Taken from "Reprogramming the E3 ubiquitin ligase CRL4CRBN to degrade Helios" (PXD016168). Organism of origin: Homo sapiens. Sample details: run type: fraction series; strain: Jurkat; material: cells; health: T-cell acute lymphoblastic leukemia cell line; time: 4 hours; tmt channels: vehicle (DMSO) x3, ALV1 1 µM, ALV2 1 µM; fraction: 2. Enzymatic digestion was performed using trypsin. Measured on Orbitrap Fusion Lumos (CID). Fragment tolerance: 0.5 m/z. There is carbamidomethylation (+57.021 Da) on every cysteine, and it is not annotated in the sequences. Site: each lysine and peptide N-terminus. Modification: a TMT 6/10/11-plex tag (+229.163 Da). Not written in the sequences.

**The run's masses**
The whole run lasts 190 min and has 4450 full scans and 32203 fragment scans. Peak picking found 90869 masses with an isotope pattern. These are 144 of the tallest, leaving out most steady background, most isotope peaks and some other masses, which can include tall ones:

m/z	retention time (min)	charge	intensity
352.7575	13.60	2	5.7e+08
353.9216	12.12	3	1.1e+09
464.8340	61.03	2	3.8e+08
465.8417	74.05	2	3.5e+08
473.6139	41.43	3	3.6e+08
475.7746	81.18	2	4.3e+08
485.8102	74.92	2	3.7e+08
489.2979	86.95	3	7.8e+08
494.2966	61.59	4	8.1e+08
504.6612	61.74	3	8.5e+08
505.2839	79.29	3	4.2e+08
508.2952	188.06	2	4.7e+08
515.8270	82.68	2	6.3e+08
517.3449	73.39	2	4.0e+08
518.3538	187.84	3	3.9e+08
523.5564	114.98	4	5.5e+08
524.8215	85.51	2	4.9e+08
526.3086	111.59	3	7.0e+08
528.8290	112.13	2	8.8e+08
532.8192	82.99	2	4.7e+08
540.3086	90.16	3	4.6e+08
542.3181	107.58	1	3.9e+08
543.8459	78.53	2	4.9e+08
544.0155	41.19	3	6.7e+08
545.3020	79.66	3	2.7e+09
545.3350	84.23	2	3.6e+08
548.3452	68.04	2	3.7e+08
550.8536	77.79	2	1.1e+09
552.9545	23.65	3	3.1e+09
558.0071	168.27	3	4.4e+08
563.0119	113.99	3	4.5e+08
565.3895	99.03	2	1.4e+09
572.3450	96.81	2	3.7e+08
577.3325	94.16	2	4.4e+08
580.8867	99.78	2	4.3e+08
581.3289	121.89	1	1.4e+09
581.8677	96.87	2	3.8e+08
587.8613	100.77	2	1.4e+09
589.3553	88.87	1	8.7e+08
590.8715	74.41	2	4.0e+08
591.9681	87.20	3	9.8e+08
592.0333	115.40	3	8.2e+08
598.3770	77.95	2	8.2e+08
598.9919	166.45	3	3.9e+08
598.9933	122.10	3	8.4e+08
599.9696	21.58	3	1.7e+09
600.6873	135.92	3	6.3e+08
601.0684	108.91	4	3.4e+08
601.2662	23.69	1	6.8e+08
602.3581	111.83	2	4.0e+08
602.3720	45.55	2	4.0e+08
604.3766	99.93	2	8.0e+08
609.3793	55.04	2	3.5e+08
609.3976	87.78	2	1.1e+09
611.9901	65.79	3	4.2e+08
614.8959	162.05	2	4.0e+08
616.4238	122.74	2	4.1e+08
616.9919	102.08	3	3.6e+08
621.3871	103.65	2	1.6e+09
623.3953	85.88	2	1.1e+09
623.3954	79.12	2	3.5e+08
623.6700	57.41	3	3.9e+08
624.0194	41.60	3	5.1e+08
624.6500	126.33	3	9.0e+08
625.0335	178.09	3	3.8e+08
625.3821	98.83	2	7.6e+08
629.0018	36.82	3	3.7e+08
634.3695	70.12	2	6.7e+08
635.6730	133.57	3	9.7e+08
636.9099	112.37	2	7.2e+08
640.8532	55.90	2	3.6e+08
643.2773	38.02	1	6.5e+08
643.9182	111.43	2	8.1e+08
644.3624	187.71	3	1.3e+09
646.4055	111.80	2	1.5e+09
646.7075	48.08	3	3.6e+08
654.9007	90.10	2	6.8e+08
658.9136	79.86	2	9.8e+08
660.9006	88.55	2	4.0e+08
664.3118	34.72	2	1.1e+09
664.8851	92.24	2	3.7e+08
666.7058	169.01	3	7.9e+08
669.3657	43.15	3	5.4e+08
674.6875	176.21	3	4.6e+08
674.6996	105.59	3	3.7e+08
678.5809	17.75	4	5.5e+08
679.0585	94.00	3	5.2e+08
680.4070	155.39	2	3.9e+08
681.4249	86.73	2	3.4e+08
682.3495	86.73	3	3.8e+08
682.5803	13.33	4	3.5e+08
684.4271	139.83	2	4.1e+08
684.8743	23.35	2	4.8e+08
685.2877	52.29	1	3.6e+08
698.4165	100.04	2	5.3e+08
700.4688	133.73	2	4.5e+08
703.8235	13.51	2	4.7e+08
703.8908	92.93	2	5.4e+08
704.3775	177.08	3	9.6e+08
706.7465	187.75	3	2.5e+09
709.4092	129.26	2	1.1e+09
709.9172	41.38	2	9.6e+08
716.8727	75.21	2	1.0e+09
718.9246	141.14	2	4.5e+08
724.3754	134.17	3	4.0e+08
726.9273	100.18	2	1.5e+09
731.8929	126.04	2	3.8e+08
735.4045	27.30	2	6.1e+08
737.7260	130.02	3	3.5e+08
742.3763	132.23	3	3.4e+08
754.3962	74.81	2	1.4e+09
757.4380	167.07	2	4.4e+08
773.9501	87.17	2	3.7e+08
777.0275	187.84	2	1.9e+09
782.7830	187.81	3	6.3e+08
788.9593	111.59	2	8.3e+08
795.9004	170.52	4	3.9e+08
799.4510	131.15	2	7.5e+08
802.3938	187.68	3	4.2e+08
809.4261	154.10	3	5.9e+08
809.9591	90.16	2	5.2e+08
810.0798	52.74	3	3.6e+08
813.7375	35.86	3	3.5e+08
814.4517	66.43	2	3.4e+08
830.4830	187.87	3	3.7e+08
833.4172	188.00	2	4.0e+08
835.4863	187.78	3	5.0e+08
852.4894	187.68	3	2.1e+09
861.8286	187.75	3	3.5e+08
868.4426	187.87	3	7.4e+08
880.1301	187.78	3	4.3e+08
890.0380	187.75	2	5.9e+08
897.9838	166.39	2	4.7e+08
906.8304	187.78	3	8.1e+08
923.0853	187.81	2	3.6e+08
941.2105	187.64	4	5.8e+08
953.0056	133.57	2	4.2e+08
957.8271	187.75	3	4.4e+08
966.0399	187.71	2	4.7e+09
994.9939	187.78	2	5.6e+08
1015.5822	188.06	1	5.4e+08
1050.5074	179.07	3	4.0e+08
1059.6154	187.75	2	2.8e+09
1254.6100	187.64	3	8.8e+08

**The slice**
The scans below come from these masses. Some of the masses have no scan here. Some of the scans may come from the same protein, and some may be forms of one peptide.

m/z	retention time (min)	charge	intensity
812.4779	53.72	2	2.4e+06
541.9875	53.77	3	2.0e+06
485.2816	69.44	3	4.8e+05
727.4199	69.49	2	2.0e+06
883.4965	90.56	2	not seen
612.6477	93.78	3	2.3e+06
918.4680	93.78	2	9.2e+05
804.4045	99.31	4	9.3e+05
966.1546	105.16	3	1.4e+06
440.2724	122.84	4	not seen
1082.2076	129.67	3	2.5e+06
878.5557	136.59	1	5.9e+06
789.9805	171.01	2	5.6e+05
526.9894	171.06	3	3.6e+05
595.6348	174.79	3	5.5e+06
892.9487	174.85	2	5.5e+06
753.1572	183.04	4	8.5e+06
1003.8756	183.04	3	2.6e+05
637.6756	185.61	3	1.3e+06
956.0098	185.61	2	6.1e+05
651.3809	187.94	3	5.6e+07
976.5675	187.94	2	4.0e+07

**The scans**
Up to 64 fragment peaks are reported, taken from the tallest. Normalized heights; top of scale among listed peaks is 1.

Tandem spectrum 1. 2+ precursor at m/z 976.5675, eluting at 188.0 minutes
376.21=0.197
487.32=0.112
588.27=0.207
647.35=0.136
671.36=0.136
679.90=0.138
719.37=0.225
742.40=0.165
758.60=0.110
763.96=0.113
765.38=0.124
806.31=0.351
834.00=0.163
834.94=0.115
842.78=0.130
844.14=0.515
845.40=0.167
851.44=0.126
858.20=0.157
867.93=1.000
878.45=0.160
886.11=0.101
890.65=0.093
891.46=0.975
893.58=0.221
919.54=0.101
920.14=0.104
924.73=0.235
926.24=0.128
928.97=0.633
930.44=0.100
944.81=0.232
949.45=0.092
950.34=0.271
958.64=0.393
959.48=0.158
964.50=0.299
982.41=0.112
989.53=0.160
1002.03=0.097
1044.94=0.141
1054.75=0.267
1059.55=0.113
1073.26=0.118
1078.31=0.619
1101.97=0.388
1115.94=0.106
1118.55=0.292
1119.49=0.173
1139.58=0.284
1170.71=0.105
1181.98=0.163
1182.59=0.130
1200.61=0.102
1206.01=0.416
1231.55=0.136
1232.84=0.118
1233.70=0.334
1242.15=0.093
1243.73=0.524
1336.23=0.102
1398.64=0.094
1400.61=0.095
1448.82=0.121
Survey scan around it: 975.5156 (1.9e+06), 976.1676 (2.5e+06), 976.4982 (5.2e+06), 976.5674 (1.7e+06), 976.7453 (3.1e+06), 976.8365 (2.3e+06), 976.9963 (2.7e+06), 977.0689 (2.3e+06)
Sequence: NLFDNLIEFLQK
Reliability: fairly confident, 90%
Assigned peaks: 376.21 [y1] | 893.58 [y5] | 1233.70 [y8] | 719.37 [b4] | 1059.55 [b7] | 1448.82 [b10] | 487.32 [y2-NH3] | 989.53 [y6-NH3]

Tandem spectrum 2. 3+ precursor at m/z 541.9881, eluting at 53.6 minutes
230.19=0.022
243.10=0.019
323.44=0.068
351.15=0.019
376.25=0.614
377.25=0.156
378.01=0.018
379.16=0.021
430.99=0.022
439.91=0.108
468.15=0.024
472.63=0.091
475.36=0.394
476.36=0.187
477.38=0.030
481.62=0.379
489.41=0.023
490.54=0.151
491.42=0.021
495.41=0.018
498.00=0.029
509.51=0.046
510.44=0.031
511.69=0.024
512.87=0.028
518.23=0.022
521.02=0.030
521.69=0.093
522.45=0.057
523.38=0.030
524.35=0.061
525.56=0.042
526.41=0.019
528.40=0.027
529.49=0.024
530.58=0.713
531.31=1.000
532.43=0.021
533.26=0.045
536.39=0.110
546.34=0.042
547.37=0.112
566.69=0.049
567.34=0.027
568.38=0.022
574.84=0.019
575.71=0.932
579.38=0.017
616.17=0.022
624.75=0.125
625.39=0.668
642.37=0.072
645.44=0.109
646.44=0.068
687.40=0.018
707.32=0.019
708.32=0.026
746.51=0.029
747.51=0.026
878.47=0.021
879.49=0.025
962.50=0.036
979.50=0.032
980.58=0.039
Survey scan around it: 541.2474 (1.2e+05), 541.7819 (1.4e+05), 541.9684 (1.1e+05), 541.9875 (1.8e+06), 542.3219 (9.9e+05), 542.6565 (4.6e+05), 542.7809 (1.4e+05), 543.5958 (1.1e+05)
Sequence: GYVNNTTVAVK
Reliability: confident, 99%
Assigned peaks: 376.25 [y1] | 475.36 [y2] | 546.34 [y3] | 645.44 [y4] | 746.51 [y5] | 481.62 [y7++] | 878.47 [b6] | 439.91 [b6++] | 979.50 [b7] | 490.54 [b7++] | 575.71 [b9++] | 624.75 [b10++] | 528.40 [y3-H2O] | 472.63 [y7-H2O++ or y7-NH3++] | 536.39 [precursor-H2O+++] | 377.25 [y1 13C]

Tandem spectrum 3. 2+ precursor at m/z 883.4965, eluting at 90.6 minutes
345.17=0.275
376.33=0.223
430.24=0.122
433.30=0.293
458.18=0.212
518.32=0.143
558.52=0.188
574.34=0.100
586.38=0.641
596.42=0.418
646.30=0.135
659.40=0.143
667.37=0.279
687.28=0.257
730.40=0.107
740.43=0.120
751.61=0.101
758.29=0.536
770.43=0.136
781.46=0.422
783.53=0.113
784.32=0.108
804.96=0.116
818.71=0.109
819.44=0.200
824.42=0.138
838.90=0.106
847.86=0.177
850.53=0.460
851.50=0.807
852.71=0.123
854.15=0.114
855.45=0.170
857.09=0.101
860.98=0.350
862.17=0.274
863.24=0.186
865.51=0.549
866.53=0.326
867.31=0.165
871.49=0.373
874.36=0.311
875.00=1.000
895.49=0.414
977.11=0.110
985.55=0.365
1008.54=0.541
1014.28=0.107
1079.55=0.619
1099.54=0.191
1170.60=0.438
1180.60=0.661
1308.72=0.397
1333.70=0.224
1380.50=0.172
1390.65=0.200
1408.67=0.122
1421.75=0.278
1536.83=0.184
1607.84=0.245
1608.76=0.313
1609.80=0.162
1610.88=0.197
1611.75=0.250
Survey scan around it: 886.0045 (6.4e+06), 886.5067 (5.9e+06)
Sequence: DIQTALNNAYGK
Reliability: confident, 99%
Assigned peaks: 376.33 [y1] | 433.30 [y2] | 596.42 [y3] | 667.37 [y4] | 781.46 [y5] | 895.49 [y6] | 1008.54 [y7] | 1079.55 [y8] | 1180.60 [y9] | 1308.72 [y10] | 1421.75 [y11] | 345.17 [b1] | 458.18 [b2] | 586.38 [b3] | 687.28 [b4] | 758.29 [b5] | 871.49 [b6] | 985.55 [b7] | 1099.54 [b8] | 1170.60 [b9] | 1333.70 [b10] | 1390.65 [b11] | 740.43 [b5-H2O] | 430.24 [a2] | 659.40 [a4] | 730.40 [a5] | 874.36 [precursor-H2O++]

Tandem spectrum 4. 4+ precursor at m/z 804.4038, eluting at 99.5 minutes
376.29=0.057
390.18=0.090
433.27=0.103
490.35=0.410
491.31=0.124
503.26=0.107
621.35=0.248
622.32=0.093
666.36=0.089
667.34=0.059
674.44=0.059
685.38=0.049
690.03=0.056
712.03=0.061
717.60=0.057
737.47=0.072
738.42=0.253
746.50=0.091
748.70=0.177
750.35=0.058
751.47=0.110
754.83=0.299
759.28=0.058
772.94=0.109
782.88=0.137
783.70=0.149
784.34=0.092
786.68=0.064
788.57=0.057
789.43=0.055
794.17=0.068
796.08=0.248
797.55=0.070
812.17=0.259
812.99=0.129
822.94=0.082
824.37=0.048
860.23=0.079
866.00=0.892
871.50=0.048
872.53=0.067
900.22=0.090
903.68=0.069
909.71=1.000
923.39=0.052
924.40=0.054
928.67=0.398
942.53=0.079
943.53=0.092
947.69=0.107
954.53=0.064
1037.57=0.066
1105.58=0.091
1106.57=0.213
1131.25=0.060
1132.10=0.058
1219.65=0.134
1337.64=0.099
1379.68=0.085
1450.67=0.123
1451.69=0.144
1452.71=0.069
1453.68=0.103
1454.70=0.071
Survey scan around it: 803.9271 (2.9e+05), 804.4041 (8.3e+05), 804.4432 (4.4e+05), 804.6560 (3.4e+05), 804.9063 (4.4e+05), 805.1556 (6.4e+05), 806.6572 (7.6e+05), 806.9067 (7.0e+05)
Sequence: SNQLFNGHGGHIMPPTQSQFGEMGGK
Reliability: fairly confident, 90%
Assigned peaks: 376.29 [y1] | 433.27 [y2] | 490.35 [y3] | 621.35 [y4] | 750.35 [y5] | 954.53 [y7] | 690.03 [b11++] | 746.50 [b12++] | 812.17 [b13++] | 1131.25 [b19++] | 900.22 [b15-H2O++] | 491.31 [y3 13C] | 622.32 [y4 13C]

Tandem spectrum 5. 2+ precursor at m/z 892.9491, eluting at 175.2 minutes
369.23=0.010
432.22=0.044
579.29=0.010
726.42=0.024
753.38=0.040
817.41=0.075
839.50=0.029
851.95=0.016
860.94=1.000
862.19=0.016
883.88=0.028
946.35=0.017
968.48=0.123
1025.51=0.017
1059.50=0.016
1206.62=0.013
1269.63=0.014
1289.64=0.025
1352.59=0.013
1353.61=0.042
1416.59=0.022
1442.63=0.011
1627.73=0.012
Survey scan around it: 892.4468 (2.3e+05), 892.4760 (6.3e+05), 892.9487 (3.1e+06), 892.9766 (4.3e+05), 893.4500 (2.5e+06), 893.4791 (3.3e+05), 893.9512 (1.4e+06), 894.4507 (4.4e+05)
Sequence: SDFFLEGPFM(+15.99)PPR
Reliability: confident, 99%
Assigned peaks: 369.23 [y3] | 817.41 [y7] | 1059.50 [y9] | 1206.62 [y10] | 1353.61 [y11] | 432.22 [b2] | 579.29 [b3] | 726.42 [b4] | 839.50 [b5] | 968.48 [b6] | 1025.51 [b7] | 1269.63 [b9] | 1416.59 [b10] | 883.88 [precursor-H2O++]

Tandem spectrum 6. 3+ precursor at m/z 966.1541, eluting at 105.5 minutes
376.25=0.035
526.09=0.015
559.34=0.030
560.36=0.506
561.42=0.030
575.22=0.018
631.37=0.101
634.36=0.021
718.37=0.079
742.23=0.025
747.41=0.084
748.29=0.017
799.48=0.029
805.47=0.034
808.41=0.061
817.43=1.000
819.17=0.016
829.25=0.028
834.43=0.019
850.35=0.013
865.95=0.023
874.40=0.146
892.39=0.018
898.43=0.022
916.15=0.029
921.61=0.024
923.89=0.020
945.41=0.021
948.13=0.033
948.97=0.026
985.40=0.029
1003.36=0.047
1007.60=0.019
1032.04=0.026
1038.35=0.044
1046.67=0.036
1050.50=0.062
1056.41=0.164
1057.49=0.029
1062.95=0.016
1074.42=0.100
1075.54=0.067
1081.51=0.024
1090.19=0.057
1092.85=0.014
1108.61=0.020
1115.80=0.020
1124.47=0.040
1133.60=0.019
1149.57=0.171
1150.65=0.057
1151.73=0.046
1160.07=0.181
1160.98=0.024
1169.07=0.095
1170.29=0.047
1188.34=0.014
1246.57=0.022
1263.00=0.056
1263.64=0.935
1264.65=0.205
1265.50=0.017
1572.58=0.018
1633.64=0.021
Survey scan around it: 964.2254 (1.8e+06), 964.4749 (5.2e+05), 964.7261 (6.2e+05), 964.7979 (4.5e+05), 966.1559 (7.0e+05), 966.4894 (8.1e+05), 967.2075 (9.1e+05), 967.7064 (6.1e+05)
Sequence: LQYISSEVNPPSDETDSSSAPSK
Reliability: confident, 99%
Assigned peaks: 376.25 [y1] | 560.36 [y3] | 631.37 [y4] | 718.37 [y5] | 805.47 [y6] | 1108.61 [y9] | 1633.64 [y14] | 817.43 [y14++] | 1032.04 [y18++] | 634.36 [b3] | 747.41 [b4] | 834.43 [b5] | 921.61 [b6] | 1050.50 [b7] | 1149.57 [b8] | 1263.64 [b9] | 945.41 [b15++] | 1046.67 [b17++] | 1090.19 [b18++] | 1169.07 [b20++] | 808.41 [y14-H2O++] | 1246.57 [b9-NH3] | 1124.47 [b19-H2O++] | 1160.07 [b20-H2O++] | 874.40 [y15++ or y7-H2O] | 561.42 [y3 13C] | 748.29 [b4 13C] | 1150.65 [b8 13C] | 1264.65 [b9 13C]

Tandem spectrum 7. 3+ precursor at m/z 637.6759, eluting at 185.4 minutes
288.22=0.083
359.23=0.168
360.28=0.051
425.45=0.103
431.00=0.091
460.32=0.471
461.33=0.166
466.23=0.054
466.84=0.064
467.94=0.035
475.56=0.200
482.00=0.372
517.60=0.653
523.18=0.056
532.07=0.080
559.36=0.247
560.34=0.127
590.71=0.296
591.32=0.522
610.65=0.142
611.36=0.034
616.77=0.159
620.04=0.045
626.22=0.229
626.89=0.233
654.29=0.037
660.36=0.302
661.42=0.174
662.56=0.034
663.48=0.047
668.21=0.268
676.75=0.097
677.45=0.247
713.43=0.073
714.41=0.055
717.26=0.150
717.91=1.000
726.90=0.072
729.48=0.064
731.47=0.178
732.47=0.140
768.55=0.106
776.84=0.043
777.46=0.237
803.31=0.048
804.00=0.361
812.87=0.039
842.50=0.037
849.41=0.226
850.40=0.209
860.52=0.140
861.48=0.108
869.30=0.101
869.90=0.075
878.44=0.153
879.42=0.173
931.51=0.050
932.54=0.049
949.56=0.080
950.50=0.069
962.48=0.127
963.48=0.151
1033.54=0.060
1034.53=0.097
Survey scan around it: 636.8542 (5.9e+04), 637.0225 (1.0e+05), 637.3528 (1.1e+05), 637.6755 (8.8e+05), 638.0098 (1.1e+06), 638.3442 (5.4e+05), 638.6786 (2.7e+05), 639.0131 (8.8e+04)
Sequence: YTPEEIAM(+15.99)ATVTALR
Reliability: confident, 99%
Assigned peaks: 288.22 [y2] | 359.23 [y3] | 460.32 [y4] | 559.36 [y5] | 660.36 [y6] | 731.47 [y7] | 878.44 [y8] | 949.56 [y9] | 475.56 [y9++] | 532.07 [y10++] | 591.32 [b3] | 849.41 [b5] | 962.48 [b6] | 482.00 [b6++] | 1033.54 [b7] | 517.60 [b7++] | 590.71 [b8++] | 626.22 [b9++] | 676.75 [b10++] | 776.84 [b12++] | 713.43 [y7-H2O] | 931.51 [y9-H2O] | 360.28 [y3 13C] | 461.33 [y4 13C]

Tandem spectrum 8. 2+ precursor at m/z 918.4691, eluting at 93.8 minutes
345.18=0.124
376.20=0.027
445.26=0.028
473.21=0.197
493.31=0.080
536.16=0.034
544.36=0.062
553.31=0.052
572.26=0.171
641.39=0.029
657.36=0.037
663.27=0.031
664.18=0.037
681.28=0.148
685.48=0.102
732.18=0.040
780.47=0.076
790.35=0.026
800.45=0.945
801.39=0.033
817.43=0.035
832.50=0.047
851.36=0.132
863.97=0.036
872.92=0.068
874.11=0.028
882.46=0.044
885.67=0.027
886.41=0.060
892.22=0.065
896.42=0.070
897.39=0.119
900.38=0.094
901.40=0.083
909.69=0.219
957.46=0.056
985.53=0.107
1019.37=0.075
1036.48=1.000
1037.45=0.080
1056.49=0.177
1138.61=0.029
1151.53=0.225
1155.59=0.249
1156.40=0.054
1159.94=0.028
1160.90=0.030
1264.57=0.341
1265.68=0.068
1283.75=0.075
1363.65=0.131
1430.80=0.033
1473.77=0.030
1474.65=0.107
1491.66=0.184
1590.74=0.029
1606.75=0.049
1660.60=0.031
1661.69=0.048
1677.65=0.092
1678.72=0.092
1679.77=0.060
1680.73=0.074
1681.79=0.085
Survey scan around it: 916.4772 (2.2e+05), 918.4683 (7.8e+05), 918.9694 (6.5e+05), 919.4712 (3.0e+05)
Sequence: DQVLDNAAVQFCAR
Reliability: confident, 99%
Assigned peaks: 553.31 [y4] | 681.28 [y5] | 780.47 [y6] | 851.36 [y7] | 1036.48 [y9] | 1151.53 [y10] | 1264.57 [y11] | 1363.65 [y12] | 1491.66 [y13] | 345.18 [b1] | 473.21 [b2] | 572.26 [b3] | 685.48 [b4] | 800.45 [b5] | 985.53 [b7] | 1056.49 [b8] | 1155.59 [b9] | 1283.75 [b10] | 1430.80 [b11] | 1590.74 [b12] | 1661.69 [b13] | 536.16 [y4-NH3] | 663.27 [y5-H2O] | 664.18 [y5-NH3] | 1019.37 [y9-NH3] | 1473.77 [y13-H2O] | 1474.65 [y13-NH3] | 896.42 [b6-H2O] | 897.39 [b6-NH3] | 1138.61 [b9-NH3] | 445.26 [a2] | 544.36 [a3] | 657.36 [a4] | 886.41 [a6] | 957.46 [a7] | 909.69 [precursor-H2O++] | 801.39 [b5 13C] | 1037.45 [y9 13C] | 1156.40 [b9 13C]

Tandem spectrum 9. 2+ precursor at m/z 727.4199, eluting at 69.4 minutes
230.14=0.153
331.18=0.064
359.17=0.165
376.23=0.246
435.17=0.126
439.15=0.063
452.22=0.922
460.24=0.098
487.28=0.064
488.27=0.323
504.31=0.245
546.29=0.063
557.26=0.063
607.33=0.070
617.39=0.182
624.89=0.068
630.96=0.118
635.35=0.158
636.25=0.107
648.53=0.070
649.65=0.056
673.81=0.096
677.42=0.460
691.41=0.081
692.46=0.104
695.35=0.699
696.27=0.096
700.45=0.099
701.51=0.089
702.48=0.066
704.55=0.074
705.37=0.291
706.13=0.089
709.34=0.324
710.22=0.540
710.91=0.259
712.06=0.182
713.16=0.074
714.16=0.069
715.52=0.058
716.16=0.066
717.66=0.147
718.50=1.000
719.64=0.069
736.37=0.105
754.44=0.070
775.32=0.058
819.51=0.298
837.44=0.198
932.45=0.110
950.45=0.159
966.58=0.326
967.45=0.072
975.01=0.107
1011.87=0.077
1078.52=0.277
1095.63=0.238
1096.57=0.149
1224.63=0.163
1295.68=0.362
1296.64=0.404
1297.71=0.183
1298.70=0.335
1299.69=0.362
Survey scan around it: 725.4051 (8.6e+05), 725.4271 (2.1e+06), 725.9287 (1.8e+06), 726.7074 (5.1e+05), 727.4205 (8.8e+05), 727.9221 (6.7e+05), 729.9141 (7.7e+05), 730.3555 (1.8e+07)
Sequence: EEFTTLQK
Reliability: confident, 99%
Assigned peaks: 376.23 [y1] | 504.31 [y2] | 617.39 [y3] | 819.51 [y5] | 966.58 [y6] | 1095.63 [y7] | 359.17 [b1] | 488.27 [b2] | 635.35 [b3] | 736.37 [b4] | 837.44 [b5] | 950.45 [b6] | 1078.52 [b7] | 487.28 [y2-NH3] | 700.45 [y4-H2O] | 932.45 [b6-H2O] | 331.18 [a1] | 460.24 [a2] | 607.33 [a3] | 967.45 [y6 13C] | 1096.57 [y7 13C]

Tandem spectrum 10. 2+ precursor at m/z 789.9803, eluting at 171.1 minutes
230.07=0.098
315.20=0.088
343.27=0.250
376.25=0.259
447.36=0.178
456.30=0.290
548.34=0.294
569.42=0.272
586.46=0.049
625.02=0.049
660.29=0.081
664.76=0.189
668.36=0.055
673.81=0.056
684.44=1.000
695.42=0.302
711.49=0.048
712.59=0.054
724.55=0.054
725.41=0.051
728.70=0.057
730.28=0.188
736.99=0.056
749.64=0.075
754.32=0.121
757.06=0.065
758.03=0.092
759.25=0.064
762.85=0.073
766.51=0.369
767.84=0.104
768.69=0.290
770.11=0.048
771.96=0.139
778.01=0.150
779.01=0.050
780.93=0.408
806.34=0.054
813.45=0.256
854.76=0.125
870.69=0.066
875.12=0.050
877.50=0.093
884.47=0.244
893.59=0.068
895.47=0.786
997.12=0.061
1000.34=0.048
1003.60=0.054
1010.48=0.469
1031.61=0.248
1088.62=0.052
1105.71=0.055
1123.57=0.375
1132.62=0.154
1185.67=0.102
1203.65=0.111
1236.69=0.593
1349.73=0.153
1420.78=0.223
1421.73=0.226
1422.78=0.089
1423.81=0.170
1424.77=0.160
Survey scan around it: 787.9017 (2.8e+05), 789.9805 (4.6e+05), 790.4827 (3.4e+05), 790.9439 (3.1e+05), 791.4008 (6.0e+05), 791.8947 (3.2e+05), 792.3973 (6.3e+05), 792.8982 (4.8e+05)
Sequence: ILLDEAFTAK
Reliability: confident, 99%
Assigned peaks: 376.25 [y1] | 447.36 [y2] | 548.34 [y3] | 695.42 [y4] | 766.51 [y5] | 895.47 [y6] | 1010.48 [y7] | 1123.57 [y8] | 1236.69 [y9] | 343.27 [b1] | 456.30 [b2] | 569.42 [b3] | 684.44 [b4] | 813.45 [b5] | 884.47 [b6] | 1031.61 [b7] | 1132.62 [b8] | 1203.65 [b9] | 877.50 [y6-H2O] | 1105.71 [y8-H2O] | 1185.67 [b9-H2O] | 315.20 [a1] | 1003.60 [a7] | 780.93 [precursor-H2O++]

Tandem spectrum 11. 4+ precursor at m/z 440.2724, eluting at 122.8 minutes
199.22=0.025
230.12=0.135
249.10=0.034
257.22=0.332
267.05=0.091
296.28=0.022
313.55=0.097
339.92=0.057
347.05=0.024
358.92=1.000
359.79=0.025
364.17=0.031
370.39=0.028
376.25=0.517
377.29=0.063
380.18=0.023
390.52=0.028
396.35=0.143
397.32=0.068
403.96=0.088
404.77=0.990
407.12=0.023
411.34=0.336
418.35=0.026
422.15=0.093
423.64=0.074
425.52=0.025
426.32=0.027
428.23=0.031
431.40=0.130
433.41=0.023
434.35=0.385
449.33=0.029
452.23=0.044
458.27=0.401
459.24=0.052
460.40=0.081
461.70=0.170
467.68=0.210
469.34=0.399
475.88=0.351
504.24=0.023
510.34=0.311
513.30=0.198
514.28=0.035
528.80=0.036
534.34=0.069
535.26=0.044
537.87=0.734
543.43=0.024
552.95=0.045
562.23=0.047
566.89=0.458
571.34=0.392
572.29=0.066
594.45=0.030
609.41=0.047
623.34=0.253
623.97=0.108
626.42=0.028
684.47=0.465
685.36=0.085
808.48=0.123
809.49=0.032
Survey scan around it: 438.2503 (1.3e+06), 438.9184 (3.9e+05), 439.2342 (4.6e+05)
Sequence: LDLIHES(-18.01)ILHK
Reliability: fairly confident, 90%
Assigned peaks: 376.25 [y1] | 513.30 [y2] | 257.22 [y2++] | 626.42 [y3] | 808.48 [y5] | 404.77 [y5++] | 469.34 [y6++] | 537.87 [y7++] | 358.92 [y7+++] | 594.45 [y8++] | 434.35 [y9+++] | 458.27 [b2] | 571.34 [b3] | 684.47 [b4] | 411.34 [b5++] | 475.88 [b6++] | 510.34 [b7++] | 566.89 [b8++] | 623.34 [b9++] | 461.70 [b10+++] | 609.41 [y3-NH3] | 460.40 [y6-H2O++] | 543.43 [a3] | 313.55 [y6+++ or y3++] | 377.29 [y1 13C] | 459.24 [b2 13C] | 514.28 [y2 13C] | 572.29 [b3 13C] | 685.36 [b4 13C] | 809.49 [y5 13C]

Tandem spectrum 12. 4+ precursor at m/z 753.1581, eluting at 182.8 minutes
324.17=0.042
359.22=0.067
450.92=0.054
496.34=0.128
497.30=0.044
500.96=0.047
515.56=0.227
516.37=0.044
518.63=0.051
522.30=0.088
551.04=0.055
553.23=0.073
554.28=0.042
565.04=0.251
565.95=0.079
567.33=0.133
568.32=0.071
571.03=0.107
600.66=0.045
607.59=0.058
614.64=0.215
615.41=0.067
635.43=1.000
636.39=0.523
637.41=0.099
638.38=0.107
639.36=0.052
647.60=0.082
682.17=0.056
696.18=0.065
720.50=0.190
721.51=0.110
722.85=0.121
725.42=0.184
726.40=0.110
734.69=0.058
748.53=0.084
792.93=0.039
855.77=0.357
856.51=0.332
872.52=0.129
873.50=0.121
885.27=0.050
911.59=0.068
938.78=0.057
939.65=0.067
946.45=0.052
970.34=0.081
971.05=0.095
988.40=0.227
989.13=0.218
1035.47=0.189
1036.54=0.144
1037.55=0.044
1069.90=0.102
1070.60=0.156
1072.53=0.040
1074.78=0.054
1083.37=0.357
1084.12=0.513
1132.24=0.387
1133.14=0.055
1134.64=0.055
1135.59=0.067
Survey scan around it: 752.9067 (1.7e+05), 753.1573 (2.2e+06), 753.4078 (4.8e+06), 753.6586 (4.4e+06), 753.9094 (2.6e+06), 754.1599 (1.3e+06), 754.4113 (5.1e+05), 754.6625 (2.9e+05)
Sequence: EYLLPPETQPLHEVVYFSAAHALR
Reliability: confident, 99%
Assigned peaks: 496.34 [y4] | 567.33 [y5] | 638.38 [y6] | 725.42 [y7] | 872.52 [y8] | 1035.47 [y9] | 1134.64 [y10] | 855.77 [y15++] | 571.03 [y15+++] | 970.34 [y17++] | 1083.37 [y19++] | 522.30 [b2] | 635.43 [b3] | 748.53 [b4] | 988.40 [b15++] | 1069.90 [b16++] | 720.50 [a4] | 497.30 [y4 13C] | 636.39 [b3 13C] | 639.36 [y6 13C] | 726.40 [y7 13C] | 1036.54 [y9 13C]

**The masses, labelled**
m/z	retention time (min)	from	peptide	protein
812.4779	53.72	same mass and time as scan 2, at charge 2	GYVNNTTVAVK	IRAK4
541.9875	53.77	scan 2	GYVNNTTVAVK	IRAK4
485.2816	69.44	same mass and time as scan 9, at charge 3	EEFTTLQK	PLEKHA8P1 (or a close relative)
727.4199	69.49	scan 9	EEFTTLQK	PLEKHA8P1 (or a close relative)
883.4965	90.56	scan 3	DIQTALNNAYGK	PLEKHA8P1 (or a close relative)
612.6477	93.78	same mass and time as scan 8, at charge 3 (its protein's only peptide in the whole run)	DQVLDNAAVQFCAR	CDC6 (rests on one peptide)
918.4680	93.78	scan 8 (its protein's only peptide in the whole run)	DQVLDNAAVQFCAR	CDC6 (rests on one peptide)
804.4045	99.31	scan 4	SNQLFNGHGGHIMPPTQSQFGEMGGK	EIF4G2
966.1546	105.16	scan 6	LQYISSEVNPPSDETDSSSAPSK	EIF4G2
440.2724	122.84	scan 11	LDLIHES(-18.01)ILHK	EIF4G2
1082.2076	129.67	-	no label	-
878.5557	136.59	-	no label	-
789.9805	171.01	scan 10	ILLDEAFTAK	IRAK4
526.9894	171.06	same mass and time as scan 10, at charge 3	ILLDEAFTAK	IRAK4
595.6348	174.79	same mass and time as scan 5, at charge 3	SDFFLEGPFM(+15.99)PPR	EIF4G2
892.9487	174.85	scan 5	SDFFLEGPFM(+15.99)PPR	EIF4G2
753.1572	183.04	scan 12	EYLLPPETQPLHEVVYFSAAHALR	ORC3
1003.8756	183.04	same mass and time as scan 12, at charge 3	EYLLPPETQPLHEVVYFSAAHALR	ORC3
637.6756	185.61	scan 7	YTPEEIAM(+15.99)ATVTALR	ALDOC
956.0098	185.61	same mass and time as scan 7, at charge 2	YTPEEIAM(+15.99)ATVTALR	ALDOC
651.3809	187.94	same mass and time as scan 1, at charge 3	NLFDNLIEFLQK	ORC3
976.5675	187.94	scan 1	NLFDNLIEFLQK	ORC3

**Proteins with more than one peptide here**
- Scans 1 and 12: 2 peptides of Origin recognition complex subunit 3 (ORC3, Q9UBD5). These scans cover residues 68-79 and 565-588 of its 711 residues.
- Scans 2 and 10: 2 peptides of Interleukin-1 receptor-associated kinase 4 (IRAK4, Q9NWZ3). These scans cover residues 203-213 and 317-326 of its 460 residues.
- Scans 3 and 9: 2 peptides of Putative protein PLEKHA9 (PLEKHA8P1, O95397). These scans cover residues 261-268 and 312-323 of its 391 residues. Each could also come from a close relative.
- Scans 4, 5, 6 and 11: 4 peptides of Eukaryotic translation initiation factor 4 gamma 2 (EIF4G2, P78344). These scans cover residues 220-230, 348-360, 403-428 and 777-799 of its 907 residues.